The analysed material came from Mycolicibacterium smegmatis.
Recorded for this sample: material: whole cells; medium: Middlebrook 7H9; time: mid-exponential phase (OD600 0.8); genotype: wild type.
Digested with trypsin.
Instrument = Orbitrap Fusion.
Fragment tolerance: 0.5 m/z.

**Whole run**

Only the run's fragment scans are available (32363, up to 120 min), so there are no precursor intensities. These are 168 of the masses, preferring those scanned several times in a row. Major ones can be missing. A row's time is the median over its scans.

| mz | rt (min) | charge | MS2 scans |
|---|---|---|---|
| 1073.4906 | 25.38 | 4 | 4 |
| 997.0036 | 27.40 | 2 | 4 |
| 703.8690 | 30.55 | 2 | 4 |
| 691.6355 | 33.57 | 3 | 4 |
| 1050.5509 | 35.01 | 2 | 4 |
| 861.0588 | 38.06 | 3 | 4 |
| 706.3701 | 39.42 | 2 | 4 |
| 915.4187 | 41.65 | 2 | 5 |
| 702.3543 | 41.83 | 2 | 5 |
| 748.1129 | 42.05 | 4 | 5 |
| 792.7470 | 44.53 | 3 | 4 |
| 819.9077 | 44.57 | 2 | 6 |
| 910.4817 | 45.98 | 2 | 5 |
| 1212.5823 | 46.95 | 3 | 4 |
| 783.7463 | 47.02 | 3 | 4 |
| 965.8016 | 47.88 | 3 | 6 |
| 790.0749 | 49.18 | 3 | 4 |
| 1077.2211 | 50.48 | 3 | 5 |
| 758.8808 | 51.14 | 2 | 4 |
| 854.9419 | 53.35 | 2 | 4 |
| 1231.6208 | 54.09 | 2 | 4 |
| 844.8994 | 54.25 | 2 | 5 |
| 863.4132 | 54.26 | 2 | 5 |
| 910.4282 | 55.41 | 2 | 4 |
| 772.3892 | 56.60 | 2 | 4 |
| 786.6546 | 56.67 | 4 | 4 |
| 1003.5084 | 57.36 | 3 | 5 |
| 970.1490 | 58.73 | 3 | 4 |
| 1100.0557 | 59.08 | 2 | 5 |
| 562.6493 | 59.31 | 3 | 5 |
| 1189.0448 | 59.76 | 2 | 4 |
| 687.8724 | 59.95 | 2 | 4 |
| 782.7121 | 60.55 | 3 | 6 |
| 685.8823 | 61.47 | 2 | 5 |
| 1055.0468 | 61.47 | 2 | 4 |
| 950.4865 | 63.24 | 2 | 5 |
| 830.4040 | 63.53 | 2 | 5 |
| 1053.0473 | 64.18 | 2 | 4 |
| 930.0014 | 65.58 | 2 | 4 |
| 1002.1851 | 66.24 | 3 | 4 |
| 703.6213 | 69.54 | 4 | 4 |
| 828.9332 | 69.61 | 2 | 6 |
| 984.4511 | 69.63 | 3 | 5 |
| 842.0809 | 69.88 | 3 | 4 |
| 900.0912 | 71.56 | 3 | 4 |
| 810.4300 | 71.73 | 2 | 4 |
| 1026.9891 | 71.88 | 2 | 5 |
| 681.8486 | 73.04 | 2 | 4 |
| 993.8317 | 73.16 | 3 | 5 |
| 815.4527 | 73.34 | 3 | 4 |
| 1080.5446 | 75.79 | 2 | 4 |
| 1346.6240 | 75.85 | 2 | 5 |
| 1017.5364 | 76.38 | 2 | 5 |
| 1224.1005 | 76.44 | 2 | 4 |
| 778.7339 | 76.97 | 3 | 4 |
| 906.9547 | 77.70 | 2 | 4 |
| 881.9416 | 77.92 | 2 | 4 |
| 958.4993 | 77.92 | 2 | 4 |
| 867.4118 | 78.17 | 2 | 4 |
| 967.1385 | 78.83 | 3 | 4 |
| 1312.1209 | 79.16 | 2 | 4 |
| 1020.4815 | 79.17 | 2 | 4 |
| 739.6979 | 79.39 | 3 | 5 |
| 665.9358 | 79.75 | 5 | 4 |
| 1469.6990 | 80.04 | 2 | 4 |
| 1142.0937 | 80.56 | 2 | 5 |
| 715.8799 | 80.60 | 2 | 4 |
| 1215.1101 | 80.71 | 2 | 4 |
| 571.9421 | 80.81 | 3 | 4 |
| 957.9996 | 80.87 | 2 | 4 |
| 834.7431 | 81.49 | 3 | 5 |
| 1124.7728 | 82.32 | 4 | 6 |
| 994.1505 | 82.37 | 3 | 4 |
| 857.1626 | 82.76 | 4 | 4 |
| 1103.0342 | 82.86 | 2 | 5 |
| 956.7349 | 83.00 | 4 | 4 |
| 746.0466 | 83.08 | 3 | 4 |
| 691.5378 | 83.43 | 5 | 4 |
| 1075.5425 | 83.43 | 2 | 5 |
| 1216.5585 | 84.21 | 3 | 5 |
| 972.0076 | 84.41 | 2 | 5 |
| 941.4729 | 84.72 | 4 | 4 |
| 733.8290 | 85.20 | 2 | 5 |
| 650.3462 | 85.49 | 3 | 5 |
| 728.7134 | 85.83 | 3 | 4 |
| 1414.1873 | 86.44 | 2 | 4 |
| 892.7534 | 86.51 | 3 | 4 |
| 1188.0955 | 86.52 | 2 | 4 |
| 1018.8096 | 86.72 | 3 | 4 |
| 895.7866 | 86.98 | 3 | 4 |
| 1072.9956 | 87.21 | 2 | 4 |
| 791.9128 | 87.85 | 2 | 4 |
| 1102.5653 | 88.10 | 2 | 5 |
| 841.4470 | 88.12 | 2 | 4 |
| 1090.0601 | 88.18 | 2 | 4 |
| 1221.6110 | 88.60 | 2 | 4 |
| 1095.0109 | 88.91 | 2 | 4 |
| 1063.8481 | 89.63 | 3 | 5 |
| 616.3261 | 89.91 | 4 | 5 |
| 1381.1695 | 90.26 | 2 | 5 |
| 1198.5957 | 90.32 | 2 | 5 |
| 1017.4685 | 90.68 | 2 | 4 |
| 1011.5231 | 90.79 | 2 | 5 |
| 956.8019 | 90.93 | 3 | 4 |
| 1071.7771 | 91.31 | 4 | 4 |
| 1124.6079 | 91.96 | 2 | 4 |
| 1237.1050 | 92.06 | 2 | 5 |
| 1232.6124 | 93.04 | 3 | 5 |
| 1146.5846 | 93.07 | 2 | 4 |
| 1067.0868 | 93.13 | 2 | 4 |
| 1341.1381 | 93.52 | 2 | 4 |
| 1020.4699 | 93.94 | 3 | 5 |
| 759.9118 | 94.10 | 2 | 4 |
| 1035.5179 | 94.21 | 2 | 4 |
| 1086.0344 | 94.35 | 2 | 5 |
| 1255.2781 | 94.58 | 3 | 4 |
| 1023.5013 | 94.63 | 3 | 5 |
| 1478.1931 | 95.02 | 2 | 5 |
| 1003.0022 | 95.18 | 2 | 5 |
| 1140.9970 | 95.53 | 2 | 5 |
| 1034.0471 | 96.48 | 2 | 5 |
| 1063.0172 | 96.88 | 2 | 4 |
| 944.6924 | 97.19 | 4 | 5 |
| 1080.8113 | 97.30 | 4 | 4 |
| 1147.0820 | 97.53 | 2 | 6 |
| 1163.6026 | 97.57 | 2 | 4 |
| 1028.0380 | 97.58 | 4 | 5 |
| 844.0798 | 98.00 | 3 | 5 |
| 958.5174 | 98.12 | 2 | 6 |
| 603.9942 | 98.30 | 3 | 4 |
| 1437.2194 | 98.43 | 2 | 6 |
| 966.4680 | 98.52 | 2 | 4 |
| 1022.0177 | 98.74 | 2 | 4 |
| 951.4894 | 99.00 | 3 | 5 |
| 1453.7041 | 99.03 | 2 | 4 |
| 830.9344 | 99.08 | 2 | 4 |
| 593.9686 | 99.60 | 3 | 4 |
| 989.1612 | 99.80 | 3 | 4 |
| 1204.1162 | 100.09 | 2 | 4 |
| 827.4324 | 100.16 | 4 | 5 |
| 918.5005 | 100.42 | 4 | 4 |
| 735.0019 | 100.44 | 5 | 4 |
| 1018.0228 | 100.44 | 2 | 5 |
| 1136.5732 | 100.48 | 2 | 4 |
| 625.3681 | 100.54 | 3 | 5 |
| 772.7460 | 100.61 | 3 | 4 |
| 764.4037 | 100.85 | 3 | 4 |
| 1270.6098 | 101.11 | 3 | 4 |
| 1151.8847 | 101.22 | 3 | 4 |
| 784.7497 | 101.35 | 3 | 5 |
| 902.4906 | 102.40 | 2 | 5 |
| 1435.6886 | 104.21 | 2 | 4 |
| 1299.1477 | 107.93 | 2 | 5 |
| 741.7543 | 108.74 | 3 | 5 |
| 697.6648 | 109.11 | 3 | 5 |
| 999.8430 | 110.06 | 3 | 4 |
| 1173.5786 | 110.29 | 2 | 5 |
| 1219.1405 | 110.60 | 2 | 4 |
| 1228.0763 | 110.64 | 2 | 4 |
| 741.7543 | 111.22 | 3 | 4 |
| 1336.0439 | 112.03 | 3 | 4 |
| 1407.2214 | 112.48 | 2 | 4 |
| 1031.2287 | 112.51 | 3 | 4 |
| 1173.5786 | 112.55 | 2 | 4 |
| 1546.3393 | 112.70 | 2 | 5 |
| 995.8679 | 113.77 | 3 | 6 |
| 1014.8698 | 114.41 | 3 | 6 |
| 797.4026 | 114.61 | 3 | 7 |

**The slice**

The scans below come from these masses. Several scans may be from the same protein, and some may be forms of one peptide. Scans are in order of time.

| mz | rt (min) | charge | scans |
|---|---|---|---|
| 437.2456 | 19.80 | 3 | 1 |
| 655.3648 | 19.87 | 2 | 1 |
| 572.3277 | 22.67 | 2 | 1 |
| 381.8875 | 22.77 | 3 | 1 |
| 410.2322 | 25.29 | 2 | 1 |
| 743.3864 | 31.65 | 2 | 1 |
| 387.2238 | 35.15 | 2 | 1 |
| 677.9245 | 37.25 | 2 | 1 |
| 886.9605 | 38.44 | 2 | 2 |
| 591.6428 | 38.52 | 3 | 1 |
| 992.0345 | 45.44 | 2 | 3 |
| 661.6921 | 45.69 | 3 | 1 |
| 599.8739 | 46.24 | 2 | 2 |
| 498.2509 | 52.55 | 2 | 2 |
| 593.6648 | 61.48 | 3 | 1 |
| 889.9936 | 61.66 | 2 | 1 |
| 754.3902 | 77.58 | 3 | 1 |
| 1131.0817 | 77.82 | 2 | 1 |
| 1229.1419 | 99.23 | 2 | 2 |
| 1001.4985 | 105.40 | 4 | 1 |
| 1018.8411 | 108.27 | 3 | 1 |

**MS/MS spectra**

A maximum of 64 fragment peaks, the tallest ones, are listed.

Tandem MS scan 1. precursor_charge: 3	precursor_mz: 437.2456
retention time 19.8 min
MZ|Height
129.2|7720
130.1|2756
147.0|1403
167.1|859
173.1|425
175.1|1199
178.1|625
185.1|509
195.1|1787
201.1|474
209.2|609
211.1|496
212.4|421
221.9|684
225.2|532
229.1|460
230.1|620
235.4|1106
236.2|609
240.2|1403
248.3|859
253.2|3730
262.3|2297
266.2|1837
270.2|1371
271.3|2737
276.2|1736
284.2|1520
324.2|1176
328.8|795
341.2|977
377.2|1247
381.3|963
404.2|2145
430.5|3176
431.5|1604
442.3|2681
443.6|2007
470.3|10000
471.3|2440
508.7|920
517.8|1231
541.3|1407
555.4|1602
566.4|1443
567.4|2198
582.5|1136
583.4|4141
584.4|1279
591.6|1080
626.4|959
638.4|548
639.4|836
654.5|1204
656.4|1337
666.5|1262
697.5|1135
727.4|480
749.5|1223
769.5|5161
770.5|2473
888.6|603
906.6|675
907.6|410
Peptide candidates:
1) LRAELADHKEK (confident)
Fragment annotation: 129.2 = y1-H2O, 147.0 = y1, 253.2 = b2-NH3, 270.2 = b2, 271.3 = y4++, 276.2 = y2, 324.2 = b3-NH3 or y8+++, 328.8 = y5++, 341.2 = b3, 404.2 = y3, 442.3 = a4, 470.3 = b4, 471.3 = b4 M+1, 517.8 = b9++, 541.3 = y4, 582.5 = b10++, 583.4 = b5, 584.4 = b5 M+1, 638.4 = y5-H2O, 654.5 = b6, 656.4 = y5, 727.4 = y6, 769.5 = b7, 770.5 = b7 M+1, 906.6 = b8, 907.6 = b8 M+1

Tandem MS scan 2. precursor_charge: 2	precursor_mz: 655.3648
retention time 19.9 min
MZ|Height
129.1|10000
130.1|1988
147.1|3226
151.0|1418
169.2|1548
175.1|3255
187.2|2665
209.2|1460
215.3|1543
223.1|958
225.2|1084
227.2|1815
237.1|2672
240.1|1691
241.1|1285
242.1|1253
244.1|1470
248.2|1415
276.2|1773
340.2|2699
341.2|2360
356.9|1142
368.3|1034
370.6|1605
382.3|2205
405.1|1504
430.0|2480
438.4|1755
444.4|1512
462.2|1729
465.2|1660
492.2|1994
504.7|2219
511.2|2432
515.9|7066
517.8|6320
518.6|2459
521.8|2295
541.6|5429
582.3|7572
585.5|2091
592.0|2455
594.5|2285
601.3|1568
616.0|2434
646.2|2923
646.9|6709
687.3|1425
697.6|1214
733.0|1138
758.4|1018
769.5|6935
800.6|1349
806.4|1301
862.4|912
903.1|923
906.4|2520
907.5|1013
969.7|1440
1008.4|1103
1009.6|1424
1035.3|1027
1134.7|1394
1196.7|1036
The same neutral mass as scan 1, at another charge and at about the same time. Shared peaks include that scan's b3, b7, b8, b9++, b10++, y1 and y2.
Peptide candidates:
1) LRAELADHKEK (confident)
Fragment annotation: 129.1 = y1-H2O, 147.1 = y1, 276.2 = y2, 341.2 = b3, 517.8 = b9++, 582.3 = b10++, 769.5 = b7, 906.4 = b8, 907.5 = b8 M+1, 969.7 = y8, 1196.7 = y10

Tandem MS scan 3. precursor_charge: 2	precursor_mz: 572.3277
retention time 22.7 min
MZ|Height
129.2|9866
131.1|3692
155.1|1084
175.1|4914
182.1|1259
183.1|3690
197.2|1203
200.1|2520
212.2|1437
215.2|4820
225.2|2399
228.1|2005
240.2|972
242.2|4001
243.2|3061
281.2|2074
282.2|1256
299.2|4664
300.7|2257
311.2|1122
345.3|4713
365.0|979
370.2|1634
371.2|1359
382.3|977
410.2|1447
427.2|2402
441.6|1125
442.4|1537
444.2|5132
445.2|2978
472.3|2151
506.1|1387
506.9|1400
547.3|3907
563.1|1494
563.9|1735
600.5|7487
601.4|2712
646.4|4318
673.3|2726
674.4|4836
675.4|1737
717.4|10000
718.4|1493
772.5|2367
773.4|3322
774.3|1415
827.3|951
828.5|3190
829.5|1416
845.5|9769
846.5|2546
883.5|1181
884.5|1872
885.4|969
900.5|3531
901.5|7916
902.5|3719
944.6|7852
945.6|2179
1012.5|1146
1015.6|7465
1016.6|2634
Peptide candidates:
1) KAVQAVSDAVR (confident)
Fragment annotation: 175.1 = y1, 182.1 = b2-H2O, 183.1 = b2-NH3, 200.1 = b2, 281.2 = b3-H2O, 299.2 = b3, 345.3 = y3, 410.2 = b4-NH3, 427.2 = b4, 547.3 = y5, 646.4 = y6, 717.4 = y7, 718.4 = y7 M+1, 845.5 = y8, 846.5 = y8 M+1, 944.6 = y9, 945.6 = y9 M+1, 1015.6 = y10, 1016.6 = y10 M+1

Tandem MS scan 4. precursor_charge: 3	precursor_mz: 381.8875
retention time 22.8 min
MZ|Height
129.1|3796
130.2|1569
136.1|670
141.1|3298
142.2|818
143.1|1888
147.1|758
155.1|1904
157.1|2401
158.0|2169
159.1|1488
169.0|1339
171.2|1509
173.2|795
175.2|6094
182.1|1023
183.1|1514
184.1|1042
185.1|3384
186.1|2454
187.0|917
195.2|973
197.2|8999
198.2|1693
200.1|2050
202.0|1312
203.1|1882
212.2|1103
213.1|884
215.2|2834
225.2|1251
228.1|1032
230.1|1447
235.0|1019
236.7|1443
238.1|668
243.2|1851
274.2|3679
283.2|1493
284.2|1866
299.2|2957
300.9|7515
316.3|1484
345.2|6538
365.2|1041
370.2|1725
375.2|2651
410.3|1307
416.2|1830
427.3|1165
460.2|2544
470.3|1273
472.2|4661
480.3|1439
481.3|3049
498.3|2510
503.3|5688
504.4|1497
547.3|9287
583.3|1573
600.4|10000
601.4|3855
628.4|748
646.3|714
Same neutral mass as scan 3, at another charge and at about the same time. Recurring here: scan 3's b2, y1, y3, y5 and y6.
Peptide candidates:
1) KAVQAVSDAVR (confident)
Fragment annotation: 157.1 = y1-H2O, 173.2 = y3++, 175.2 = y1, 182.1 = b2-H2O, 183.1 = b2-NH3, 200.1 = b2, 274.2 = y2, 299.2 = b3 or b6++, 345.2 = y3, 460.2 = y4, 480.3 = b5-H2O, 498.3 = b5, 547.3 = y5, 628.4 = y6-H2O, 646.3 = y6

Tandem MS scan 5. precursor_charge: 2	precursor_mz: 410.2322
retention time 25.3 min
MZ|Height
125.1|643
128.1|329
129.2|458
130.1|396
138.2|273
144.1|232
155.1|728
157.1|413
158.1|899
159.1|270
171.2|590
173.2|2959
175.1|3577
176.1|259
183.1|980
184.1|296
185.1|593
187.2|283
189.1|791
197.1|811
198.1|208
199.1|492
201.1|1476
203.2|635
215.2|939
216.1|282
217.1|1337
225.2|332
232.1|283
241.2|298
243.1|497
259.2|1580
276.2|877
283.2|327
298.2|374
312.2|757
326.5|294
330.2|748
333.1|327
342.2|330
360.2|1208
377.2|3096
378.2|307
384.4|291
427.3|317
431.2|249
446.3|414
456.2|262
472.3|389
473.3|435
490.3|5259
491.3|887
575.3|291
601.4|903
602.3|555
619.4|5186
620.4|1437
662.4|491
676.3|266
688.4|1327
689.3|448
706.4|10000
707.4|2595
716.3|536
Peptide candidates:
1) LSELTTR (confident)
Fragment annotation: 157.1 = y1-H2O, 158.1 = y1-NH3, 173.2 = a2, 175.1 = y1, 183.1 = b2-H2O, 201.1 = b2, 259.2 = y2-NH3, 276.2 = y2, 312.2 = b3-H2O, 330.2 = b3, 360.2 = y3-NH3, 377.2 = y3, 378.2 = y3 M+1, 472.3 = y4-H2O, 473.3 = y4-NH3, 490.3 = y4, 491.3 = y4 M+1, 601.4 = y5-H2O, 619.4 = y5, 620.4 = y5 M+1, 688.4 = y6-H2O, 706.4 = y6, 707.4 = y6 M+1

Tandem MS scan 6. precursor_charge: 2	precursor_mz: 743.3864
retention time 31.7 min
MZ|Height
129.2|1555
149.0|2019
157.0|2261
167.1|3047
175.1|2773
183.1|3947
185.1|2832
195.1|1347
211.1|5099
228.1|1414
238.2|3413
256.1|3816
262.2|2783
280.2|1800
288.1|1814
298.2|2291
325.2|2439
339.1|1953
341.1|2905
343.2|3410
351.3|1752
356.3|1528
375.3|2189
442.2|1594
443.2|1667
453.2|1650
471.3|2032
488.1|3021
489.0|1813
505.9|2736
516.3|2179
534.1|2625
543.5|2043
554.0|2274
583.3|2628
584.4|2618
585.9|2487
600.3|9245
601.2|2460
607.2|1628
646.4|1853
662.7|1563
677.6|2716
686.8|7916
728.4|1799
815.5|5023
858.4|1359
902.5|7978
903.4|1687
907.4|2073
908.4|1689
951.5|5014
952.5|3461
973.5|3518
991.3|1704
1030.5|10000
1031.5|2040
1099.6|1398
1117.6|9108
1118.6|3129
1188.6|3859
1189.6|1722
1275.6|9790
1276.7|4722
Peptide candidates:
1) LPSASGASSQPQLSR (confident)
Fragment annotation: 157.0 = y1-H2O, 175.1 = y1, 183.1 = a2, 211.1 = b2, 262.2 = y2, 280.2 = b3-H2O, 298.2 = b3, 341.1 = a4, 351.3 = b4-H2O, 375.3 = y3, 583.3 = y5-NH3, 585.9 = y12-H2O++, 600.3 = y5, 601.2 = y5 M+1, 686.8 = y14++, 728.4 = y6, 815.5 = y7, 858.4 = a10, 902.5 = y8, 903.4 = y8 M+1, 973.5 = y9, 1030.5 = y10, 1031.5 = y10 M+1, 1099.6 = y11-H2O, 1117.6 = y11, 1118.6 = y11 M+1, 1188.6 = y12, 1189.6 = y12 M+1, 1275.6 = y13, 1276.7 = y13 M+1

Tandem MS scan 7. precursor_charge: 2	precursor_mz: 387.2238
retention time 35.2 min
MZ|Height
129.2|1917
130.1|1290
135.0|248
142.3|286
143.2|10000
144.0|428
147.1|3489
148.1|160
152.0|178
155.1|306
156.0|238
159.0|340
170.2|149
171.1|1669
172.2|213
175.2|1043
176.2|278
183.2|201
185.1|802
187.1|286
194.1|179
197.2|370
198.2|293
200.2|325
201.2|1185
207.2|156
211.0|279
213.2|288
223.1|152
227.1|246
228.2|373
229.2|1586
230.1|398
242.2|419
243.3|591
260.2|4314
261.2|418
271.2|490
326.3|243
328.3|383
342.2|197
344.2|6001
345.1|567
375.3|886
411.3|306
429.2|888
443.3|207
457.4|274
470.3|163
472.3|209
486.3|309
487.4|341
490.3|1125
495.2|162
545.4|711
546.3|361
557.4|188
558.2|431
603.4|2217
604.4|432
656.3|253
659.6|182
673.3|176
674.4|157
Peptide candidates:
1) AVLDDIK (likely)
Fragment annotation: 129.2 = y1-H2O, 143.2 = a2, 147.1 = y1, 171.1 = b2, 242.2 = y2-H2O, 260.2 = y2, 375.3 = y3, 472.3 = y4-H2O, 486.3 = a5, 490.3 = y4, 603.4 = y5, 604.4 = y5 M+1

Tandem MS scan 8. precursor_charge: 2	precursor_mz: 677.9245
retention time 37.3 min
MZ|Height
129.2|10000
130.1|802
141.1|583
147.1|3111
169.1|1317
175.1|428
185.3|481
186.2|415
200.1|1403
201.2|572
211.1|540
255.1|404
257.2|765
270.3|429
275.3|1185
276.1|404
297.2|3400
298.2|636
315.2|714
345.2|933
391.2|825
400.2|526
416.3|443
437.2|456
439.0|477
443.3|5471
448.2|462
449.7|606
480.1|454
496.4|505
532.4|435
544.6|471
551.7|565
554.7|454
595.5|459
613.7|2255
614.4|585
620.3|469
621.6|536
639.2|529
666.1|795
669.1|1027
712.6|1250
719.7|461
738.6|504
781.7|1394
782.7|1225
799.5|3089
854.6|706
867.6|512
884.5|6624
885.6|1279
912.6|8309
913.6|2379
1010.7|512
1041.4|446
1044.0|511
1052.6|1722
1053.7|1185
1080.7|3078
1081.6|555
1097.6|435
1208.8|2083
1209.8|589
Peptide candidates:
1) RLTLEVSLPAKK (confident)
Fragment annotation: 129.2 = a1 or y1-H2O, 147.1 = y1, 257.2 = y2-H2O, 270.3 = b2, 275.3 = y2, 391.2 = b7-H2O++, 443.3 = y4, 595.5 = b5-H2O, 669.1 = p-H2O++, 712.6 = b6, 799.5 = b7, 854.6 = y8-NH3, 912.6 = b8, 913.6 = b8 M+1, 1052.6 = a10, 1080.7 = b10, 1081.6 = b10 M+1, 1208.8 = b11, 1209.8 = b11 M+1

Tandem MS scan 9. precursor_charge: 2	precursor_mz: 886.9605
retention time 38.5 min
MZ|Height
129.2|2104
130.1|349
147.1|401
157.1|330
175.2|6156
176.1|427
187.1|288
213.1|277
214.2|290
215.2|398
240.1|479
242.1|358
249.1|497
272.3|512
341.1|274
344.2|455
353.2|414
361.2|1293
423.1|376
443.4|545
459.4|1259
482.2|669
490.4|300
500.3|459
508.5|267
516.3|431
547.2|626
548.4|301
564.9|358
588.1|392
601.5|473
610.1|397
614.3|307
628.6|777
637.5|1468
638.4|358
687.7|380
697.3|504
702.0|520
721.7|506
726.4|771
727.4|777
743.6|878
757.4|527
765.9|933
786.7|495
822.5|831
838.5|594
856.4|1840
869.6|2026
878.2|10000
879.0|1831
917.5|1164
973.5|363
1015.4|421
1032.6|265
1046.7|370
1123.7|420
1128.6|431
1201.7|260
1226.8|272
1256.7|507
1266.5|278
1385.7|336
Peptide candidates:
1) ELKEQLDTLRGEADR (confident)
Fragment annotation: 157.1 = y1-H2O, 175.2 = y1, 215.2 = a2, 272.3 = y2-H2O, 344.2 = y3-NH3, 353.2 = b3-H2O, 361.2 = y3, 459.4 = y8++, 482.2 = b4-H2O, 490.4 = y4, 500.3 = b4, 547.2 = y5, 548.4 = y5 M+1, 637.5 = y11++, 702.0 = y12++, 765.9 = y13++, 822.5 = y14++, 838.5 = b7-H2O, 856.4 = b7, 878.2 = p-H2O++, 917.5 = y8, 1015.4 = y9-NH3, 1032.6 = y9, 1128.6 = y10-NH3, 1226.8 = b10, 1256.7 = y11-NH3, 1385.7 = y12-NH3

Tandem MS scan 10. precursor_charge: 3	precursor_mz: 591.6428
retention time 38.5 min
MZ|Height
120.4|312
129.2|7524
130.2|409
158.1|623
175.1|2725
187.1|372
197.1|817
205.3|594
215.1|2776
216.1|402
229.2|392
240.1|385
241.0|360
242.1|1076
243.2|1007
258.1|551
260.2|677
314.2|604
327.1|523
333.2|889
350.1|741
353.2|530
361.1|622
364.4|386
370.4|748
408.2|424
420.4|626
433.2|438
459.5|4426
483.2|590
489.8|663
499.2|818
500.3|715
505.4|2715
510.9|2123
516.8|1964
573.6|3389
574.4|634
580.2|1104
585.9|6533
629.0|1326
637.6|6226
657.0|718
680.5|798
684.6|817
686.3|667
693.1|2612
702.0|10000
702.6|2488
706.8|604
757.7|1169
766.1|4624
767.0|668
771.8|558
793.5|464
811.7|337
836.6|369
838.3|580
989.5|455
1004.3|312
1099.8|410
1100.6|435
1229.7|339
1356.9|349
The same neutral mass as scan 9, in a different charge state and at about the same time. The peaks in common include that scan's y1, y3, y8++, y11++, y12++ and y13++.
Peptide candidates:
1) ELKEQLDTLRGEADR (confident)
Fragment annotation: 158.1 = y1-NH3, 175.1 = y1, 215.1 = a2, 353.2 = b3-H2O, 361.1 = y3, 459.5 = y8++, 483.2 = b4-NH3, 510.9 = y13+++, 516.8 = y9++, 573.6 = y10++, 585.9 = p-H2O+++, 637.6 = y11++, 686.3 = y6-NH3, 693.1 = y12-H2O++, 702.0 = y12++, 706.8 = b12++, 757.7 = y13-NH3++, 766.1 = y13++

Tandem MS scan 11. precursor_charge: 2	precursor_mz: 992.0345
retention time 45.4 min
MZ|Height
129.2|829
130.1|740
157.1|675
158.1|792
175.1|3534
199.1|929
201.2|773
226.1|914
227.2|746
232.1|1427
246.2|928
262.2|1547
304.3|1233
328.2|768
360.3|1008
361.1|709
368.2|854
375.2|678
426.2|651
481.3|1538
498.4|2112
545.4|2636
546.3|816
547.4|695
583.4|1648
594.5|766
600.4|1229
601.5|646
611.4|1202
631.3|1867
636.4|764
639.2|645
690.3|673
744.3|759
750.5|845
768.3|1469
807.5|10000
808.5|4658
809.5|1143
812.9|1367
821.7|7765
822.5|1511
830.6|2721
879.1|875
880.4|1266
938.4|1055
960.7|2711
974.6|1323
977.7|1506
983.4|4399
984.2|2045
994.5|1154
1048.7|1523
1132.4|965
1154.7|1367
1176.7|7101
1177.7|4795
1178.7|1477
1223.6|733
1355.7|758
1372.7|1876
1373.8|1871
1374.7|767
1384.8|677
Against scan 6, this peptide measures about 497.30 Da heavier. Recurring here: scan 6's y1, y2, y3 and y5.
Peptide candidates:
1) LLDRLPSASGASSQPQLSR (confident)
Fragment annotation: 157.1 = y1-H2O, 158.1 = y1-NH3, 175.1 = y1, 199.1 = a2, 262.2 = y2, 375.2 = y3, 481.3 = b4-NH3, 498.4 = b4, 583.4 = a5 or y5-NH3, 594.5 = b5-NH3, 600.4 = y5, 601.5 = y5 M+1, 611.4 = b5, 690.3 = b6-H2O, 821.7 = y16++, 879.1 = y17++, 983.4 = p-H2O++, 1372.7 = y14, 1373.8 = y14 M+1

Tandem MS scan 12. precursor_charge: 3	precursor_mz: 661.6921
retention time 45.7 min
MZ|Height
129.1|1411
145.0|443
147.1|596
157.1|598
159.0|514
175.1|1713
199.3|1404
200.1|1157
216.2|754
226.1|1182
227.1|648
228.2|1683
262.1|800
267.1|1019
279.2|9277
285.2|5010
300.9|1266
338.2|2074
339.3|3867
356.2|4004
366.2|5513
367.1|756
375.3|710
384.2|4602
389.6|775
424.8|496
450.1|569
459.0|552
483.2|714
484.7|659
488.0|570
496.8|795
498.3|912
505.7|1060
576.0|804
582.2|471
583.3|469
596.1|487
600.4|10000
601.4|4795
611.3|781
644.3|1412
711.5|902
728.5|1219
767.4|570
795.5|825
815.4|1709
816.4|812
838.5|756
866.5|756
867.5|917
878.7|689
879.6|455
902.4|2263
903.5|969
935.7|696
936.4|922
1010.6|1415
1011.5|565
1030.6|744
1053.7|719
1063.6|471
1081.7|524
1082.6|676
The same neutral mass as scan 11, at another charge and at about the same time. Recurring here: scan 11's b4, b5, y1, y2, y3 and y5.
Peptide candidates:
1) LLDRLPSASGASSQPQLSR (confident)
Fragment annotation: 157.1 = y1-H2O, 175.1 = y1, 199.3 = a2, 262.1 = y2, 300.9 = y5++, 375.3 = y3, 496.8 = b10-H2O++, 498.3 = b4, 505.7 = b10++, 576.0 = b12-H2O++, 600.4 = y5, 601.4 = y5 M+1, 611.3 = b5, 711.5 = y6-NH3, 728.5 = y6, 795.5 = b7, 815.4 = y7, 816.4 = y7 M+1, 838.5 = a8, 866.5 = b8, 902.4 = y8, 903.5 = y8 M+1, 1010.6 = b10, 1011.5 = b10 M+1, 1030.6 = y10, 1063.6 = b11-H2O, 1081.7 = b11

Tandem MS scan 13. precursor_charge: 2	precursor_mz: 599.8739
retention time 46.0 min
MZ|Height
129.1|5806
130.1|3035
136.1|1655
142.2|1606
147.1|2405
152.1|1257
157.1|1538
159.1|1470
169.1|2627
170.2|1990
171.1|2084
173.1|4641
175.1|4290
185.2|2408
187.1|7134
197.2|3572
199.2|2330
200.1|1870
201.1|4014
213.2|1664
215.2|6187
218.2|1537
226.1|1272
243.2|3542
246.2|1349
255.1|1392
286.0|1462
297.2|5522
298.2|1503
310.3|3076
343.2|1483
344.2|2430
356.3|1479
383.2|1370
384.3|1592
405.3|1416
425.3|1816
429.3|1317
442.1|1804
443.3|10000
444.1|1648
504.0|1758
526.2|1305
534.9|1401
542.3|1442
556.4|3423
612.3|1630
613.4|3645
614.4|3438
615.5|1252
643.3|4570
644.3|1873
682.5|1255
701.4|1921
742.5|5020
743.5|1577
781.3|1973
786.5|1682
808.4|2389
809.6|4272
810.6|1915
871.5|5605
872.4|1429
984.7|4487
Peptide candidates:
1) LTLEVSLPAKK (probable)
Fragment annotation: 129.1 = y1-H2O, 147.1 = y1, 187.1 = a2, 197.2 = b2-H2O, 215.2 = b2, 310.3 = b3-H2O, 425.3 = y4-H2O, 429.3 = a4, 443.3 = y4, 444.1 = y4 M+1, 556.4 = y5, 643.3 = y6 or b6, 742.5 = y7, 743.5 = y7 M+1, 871.5 = y8, 872.4 = y8 M+1, 984.7 = y9

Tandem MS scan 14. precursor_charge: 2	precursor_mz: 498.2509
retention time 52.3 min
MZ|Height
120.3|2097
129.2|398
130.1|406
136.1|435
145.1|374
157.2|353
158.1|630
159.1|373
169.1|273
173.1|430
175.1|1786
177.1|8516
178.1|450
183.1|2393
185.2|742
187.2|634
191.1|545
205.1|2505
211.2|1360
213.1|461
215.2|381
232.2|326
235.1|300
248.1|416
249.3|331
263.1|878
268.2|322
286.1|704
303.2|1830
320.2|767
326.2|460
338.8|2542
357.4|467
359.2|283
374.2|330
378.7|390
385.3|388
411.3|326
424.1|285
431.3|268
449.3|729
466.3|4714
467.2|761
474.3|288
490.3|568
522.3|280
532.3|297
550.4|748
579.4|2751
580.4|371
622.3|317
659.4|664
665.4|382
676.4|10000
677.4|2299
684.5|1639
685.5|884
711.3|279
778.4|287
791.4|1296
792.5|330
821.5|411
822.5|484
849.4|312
Peptide candidates:
1) GFDPLYGAR (confident)
Fragment annotation: 120.3 = imm(F), 136.1 = imm(Y), 157.2 = y1-H2O, 158.1 = y1-NH3, 175.1 = y1, 177.1 = a2, 187.2 = b2-H2O, 205.1 = b2, 286.1 = y3-NH3, 303.2 = y3, 320.2 = b3, 338.8 = y6++, 449.3 = y4-NH3, 466.3 = y4, 467.2 = y4 M+1, 579.4 = y5, 580.4 = y5 M+1, 659.4 = y6-NH3, 665.4 = a6, 676.4 = y6, 677.4 = y6 M+1, 791.4 = y7, 792.5 = y7 M+1, 821.5 = b8

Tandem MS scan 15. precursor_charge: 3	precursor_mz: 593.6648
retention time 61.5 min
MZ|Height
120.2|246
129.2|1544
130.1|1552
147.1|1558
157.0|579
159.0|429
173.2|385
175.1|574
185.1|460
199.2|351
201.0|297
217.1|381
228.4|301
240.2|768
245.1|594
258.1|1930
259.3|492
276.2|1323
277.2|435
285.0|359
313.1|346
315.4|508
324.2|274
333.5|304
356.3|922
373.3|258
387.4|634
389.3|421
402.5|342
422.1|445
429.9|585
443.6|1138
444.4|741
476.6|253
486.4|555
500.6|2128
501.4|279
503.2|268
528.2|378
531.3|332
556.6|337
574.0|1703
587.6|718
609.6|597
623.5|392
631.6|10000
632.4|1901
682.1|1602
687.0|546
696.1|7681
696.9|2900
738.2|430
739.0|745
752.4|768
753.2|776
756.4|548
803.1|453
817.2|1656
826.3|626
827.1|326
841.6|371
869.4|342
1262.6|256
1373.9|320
Peptide candidates:
1) RRPYTVILFDEIEK (confident)
Fragment annotation: 120.2 = imm(F), 129.2 = a1 or y1-H2O, 130.1 = y1-NH3, 147.1 = y1, 258.1 = y2-H2O, 276.2 = y2, 313.1 = b2, 387.4 = b6++, 389.3 = y3, 443.6 = b7++, 500.6 = b8++, 574.0 = b9++, 631.6 = b10++, 696.1 = b11++, 752.4 = b12++, 756.4 = b6-NH3, 817.2 = b13++

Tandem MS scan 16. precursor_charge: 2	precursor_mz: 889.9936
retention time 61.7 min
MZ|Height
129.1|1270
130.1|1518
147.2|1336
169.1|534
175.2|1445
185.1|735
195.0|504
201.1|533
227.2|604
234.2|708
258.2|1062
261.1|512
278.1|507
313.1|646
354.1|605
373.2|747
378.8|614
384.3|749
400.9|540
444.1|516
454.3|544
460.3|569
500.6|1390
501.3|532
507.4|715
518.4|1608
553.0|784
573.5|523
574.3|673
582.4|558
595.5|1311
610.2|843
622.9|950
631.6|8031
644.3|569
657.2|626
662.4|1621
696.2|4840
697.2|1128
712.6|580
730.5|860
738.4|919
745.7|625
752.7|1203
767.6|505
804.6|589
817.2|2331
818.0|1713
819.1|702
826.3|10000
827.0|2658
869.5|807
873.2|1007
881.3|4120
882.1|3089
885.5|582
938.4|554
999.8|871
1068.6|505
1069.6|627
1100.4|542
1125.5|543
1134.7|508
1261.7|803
The same neutral mass as scan 15, at another charge and at about the same time. Recurring here: that scan's b2, b8++, b10++, b11++, b12++, b13++ and y1.
Peptide candidates:
1) RRPYTVILFDEIEK (confident)
Fragment annotation: 129.1 = a1 or y1-H2O, 130.1 = y1-NH3, 147.2 = y1, 258.2 = y2-H2O, 313.1 = b2, 500.6 = b8++, 501.3 = y4-NH3, 518.4 = y4, 573.5 = b4, 631.6 = b10++, 696.2 = b11++, 752.7 = b12++, 817.2 = b13++, 869.5 = b7-NH3, 881.3 = p-H2O++, 999.8 = b8, 1261.7 = b10

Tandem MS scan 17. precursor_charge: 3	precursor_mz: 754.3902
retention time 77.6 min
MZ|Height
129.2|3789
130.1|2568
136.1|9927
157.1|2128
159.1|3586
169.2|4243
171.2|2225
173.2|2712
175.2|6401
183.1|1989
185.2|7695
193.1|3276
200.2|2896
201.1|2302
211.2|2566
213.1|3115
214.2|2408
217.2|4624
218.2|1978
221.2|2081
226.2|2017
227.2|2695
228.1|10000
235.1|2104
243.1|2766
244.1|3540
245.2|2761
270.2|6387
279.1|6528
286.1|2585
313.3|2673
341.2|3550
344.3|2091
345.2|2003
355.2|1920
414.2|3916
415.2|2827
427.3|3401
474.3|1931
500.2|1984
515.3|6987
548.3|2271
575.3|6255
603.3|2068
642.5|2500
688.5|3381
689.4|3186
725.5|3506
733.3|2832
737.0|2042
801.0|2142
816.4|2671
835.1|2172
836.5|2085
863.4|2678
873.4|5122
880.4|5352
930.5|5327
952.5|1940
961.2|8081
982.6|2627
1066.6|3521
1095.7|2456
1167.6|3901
Peptide candidates:
1) LVGAPPGYIGYDQGGQLTEAVR (confident)
Fragment annotation: 136.1 = imm(Y), 157.1 = y1-H2O, 171.2 = b4++, 173.2 = y3++, 175.2 = y1, 185.2 = a2, 213.1 = b2, 270.2 = b3, 313.3 = a4, 341.2 = b4, 345.2 = y3, 474.3 = y4, 575.3 = y5, 688.5 = y6, 816.4 = y7, 835.1 = b17-H2O++, 873.4 = y8, 930.5 = y9, 961.2 = y18++

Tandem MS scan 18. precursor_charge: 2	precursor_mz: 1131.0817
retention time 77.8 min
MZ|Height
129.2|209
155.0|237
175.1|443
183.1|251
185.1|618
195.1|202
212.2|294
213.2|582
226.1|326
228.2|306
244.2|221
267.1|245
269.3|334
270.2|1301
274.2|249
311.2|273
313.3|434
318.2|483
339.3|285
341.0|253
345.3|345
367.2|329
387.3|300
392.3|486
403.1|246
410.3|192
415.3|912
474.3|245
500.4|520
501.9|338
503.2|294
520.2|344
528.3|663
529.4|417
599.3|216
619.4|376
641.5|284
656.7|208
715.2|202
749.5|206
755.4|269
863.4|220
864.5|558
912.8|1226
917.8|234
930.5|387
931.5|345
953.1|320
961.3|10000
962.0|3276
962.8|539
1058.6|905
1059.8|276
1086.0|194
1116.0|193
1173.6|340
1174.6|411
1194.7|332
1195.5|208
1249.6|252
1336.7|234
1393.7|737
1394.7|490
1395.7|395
Same neutral mass as scan 17, at another charge and at about the same time. Shared peaks include that scan's b2, b3, y1, y3, y4, y9 and y18++.
Peptide candidates:
1) LVGAPPGYIGYDQGGQLTEAVR (confident)
Fragment annotation: 175.1 = y1, 185.1 = a2, 195.1 = b2-H2O, 213.2 = b2, 270.2 = b3, 274.2 = y2, 313.3 = a4, 345.3 = y3, 410.3 = a5, 474.3 = y4, 755.4 = b8, 912.8 = y17++, 930.5 = y9, 961.3 = y18++, 1058.6 = y10, 1173.6 = y11, 1336.7 = y12, 1393.7 = y13, 1394.7 = y13 M+1

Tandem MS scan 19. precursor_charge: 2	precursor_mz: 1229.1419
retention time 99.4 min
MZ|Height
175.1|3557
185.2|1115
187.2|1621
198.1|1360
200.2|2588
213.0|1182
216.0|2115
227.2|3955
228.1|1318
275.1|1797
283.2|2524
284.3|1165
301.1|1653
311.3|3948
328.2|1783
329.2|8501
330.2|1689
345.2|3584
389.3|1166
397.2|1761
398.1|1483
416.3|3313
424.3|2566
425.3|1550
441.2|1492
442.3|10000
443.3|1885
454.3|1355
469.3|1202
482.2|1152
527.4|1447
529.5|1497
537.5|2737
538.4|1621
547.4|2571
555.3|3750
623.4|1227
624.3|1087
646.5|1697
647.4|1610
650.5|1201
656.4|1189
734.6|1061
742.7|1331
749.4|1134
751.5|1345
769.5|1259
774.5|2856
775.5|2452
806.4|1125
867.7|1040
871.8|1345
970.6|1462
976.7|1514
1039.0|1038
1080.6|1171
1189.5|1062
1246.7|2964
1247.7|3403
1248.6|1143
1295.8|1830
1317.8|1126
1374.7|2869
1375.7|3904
Peptide candidates:
1) NTILILTSNLGAGGNEDQVMAAVR (confident)
Fragment annotation: 175.1 = y1, 198.1 = b2-H2O, 216.0 = b2, 301.1 = a3, 311.3 = b3-H2O, 328.2 = y3-NH3, 329.2 = b3, 345.2 = y3, 416.3 = y4, 424.3 = b4-H2O, 442.3 = b4, 443.3 = b4 M+1, 527.4 = a5, 547.4 = y5, 555.3 = b5, 646.5 = y6, 650.5 = b6-H2O or y13-H2O++, 751.5 = b7-H2O, 769.5 = b7, 774.5 = y7, 970.6 = b9, 1189.5 = y11, 1246.7 = y12, 1374.7 = y14

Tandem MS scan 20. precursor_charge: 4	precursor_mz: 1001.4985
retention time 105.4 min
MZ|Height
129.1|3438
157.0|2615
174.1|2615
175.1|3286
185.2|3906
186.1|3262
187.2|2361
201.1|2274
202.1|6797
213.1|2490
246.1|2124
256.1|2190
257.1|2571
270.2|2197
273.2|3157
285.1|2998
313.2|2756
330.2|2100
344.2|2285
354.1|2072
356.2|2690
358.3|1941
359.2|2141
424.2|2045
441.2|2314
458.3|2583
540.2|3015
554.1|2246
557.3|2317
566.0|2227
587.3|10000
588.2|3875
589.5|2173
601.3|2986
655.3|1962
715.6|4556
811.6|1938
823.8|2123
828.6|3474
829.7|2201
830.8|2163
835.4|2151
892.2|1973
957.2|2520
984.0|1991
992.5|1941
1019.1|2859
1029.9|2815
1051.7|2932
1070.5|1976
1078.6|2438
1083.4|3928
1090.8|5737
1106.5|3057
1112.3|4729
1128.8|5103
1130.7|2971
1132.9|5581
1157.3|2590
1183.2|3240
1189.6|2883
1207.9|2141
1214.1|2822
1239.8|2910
Peptide candidates:
1) NSAGQVITFIDELHTIVGAGATGESAM(ox)DAGNMIKPMLAR (confident)
Fragment annotation: 174.1 = a2, 175.1 = y1, 202.1 = b2, 246.1 = y2 or y4++, 256.1 = b3-NH3, 273.2 = b3, 313.2 = b4-NH3, 330.2 = b4, 358.3 = y6++, 359.2 = y3, 441.2 = b5-NH3, 458.3 = b5, 540.2 = b6-NH3, 557.3 = b6, 566.0 = y10++, 587.3 = y5, 588.2 = y5 M+1, 601.3 = y11++, 715.6 = y6, 811.6 = y15++ or y7-NH3, 828.6 = y7, 829.7 = y7 M+1, 984.0 = b19++, 1019.1 = y20++, 1078.6 = y31+++, 1083.4 = y22++, 1112.3 = y32+++, 1130.7 = y10, 1132.9 = y23++, 1239.8 = y25++

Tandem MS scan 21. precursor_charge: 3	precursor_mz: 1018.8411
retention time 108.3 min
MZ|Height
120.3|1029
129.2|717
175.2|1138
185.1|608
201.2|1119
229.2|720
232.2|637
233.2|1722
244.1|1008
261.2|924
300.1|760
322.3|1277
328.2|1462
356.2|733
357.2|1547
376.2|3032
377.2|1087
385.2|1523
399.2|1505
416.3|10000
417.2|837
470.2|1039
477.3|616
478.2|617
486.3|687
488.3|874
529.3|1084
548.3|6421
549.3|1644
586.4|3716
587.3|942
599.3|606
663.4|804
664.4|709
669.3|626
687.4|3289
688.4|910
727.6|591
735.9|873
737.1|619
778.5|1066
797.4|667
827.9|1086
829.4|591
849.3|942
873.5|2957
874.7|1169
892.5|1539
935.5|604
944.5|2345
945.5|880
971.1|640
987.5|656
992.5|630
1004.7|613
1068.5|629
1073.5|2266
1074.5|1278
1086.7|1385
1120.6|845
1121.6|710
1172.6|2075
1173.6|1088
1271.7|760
Peptide candidates:
1) ENLMLKEEVGPDDIAEVVEAWTGIPSGR (confident)
Fragment annotation: 175.2 = y1, 232.2 = y2, 244.1 = b2, 357.2 = b3, 399.2 = y4-NH3, 416.3 = y4, 417.2 = y4 M+1, 470.2 = b4-H2O, 488.3 = b4, 529.3 = y5, 586.4 = y6, 587.3 = y6 M+1, 687.4 = y7, 688.4 = y7 M+1, 735.9 = b13++, 827.9 = b15++, 873.5 = y8, 874.7 = y8 M+1, 892.5 = b16++, 944.5 = y9, 945.5 = y9 M+1, 987.5 = b8, 1068.5 = b9-H2O, 1073.5 = y10, 1074.5 = y10 M+1, 1086.7 = b9, 1172.6 = y11, 1173.6 = y11 M+1, 1271.7 = y12

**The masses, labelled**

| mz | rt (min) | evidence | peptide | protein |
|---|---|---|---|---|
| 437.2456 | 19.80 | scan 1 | LRAELADHKEK | clpB |
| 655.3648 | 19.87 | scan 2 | LRAELADHKEK | clpB |
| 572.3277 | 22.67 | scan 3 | KAVQAVSDAVR | clpB |
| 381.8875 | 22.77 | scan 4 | KAVQAVSDAVR | clpB |
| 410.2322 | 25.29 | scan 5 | LSELTTR | clpB |
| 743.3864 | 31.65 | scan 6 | LPSASGASSQPQLSR | clpB |
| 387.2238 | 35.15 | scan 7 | AVLDDIK (uncertain) | clpB, if the peptide is right |
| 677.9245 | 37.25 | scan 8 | RLTLEVSLPAKK | clpB |
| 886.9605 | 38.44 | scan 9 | ELKEQLDTLRGEADR | clpB |
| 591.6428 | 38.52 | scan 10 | ELKEQLDTLRGEADR | clpB |
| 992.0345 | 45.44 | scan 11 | LLDRLPSASGASSQPQLSR | clpB |
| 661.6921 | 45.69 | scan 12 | LLDRLPSASGASSQPQLSR | clpB |
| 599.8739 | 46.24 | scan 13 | LTLEVSLPAKK | clpB |
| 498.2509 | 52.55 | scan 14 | GFDPLYGAR | clpB |
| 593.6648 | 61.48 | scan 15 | RRPYTVILFDEIEK | clpB |
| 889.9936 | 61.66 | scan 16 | RRPYTVILFDEIEK | clpB |
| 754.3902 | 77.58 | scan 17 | LVGAPPGYIGYDQGGQLTEAVR | clpB |
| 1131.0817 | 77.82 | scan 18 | LVGAPPGYIGYDQGGQLTEAVR | clpB |
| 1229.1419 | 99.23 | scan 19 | NTILILTSNLGAGGNEDQVMAAVR | clpB |
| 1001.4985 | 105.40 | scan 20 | NSAGQVITFIDELHTIVGAGATGESAM(ox)DAGNMIKPMLAR | clpB |
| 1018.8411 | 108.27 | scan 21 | ENLMLKEEVGPDDIAEVVEAWTGIPSGR | clpB |

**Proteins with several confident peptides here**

- Scans 1, 2, 3, 4, 5, 6, 8, 9, 10, 11, 12, 13, 14, 15, 16, 17, 18, 19, 20 and 21: 14 peptides of Chaperone protein ClpB (clpB, I7G296). These scans cover residues 67-85, 268-306, 445-462, 475-489, 525-552, 577-587, 648-683, 713-736, 780-791 and 797-805 of its 848 residues. Scan 7 may belong here too.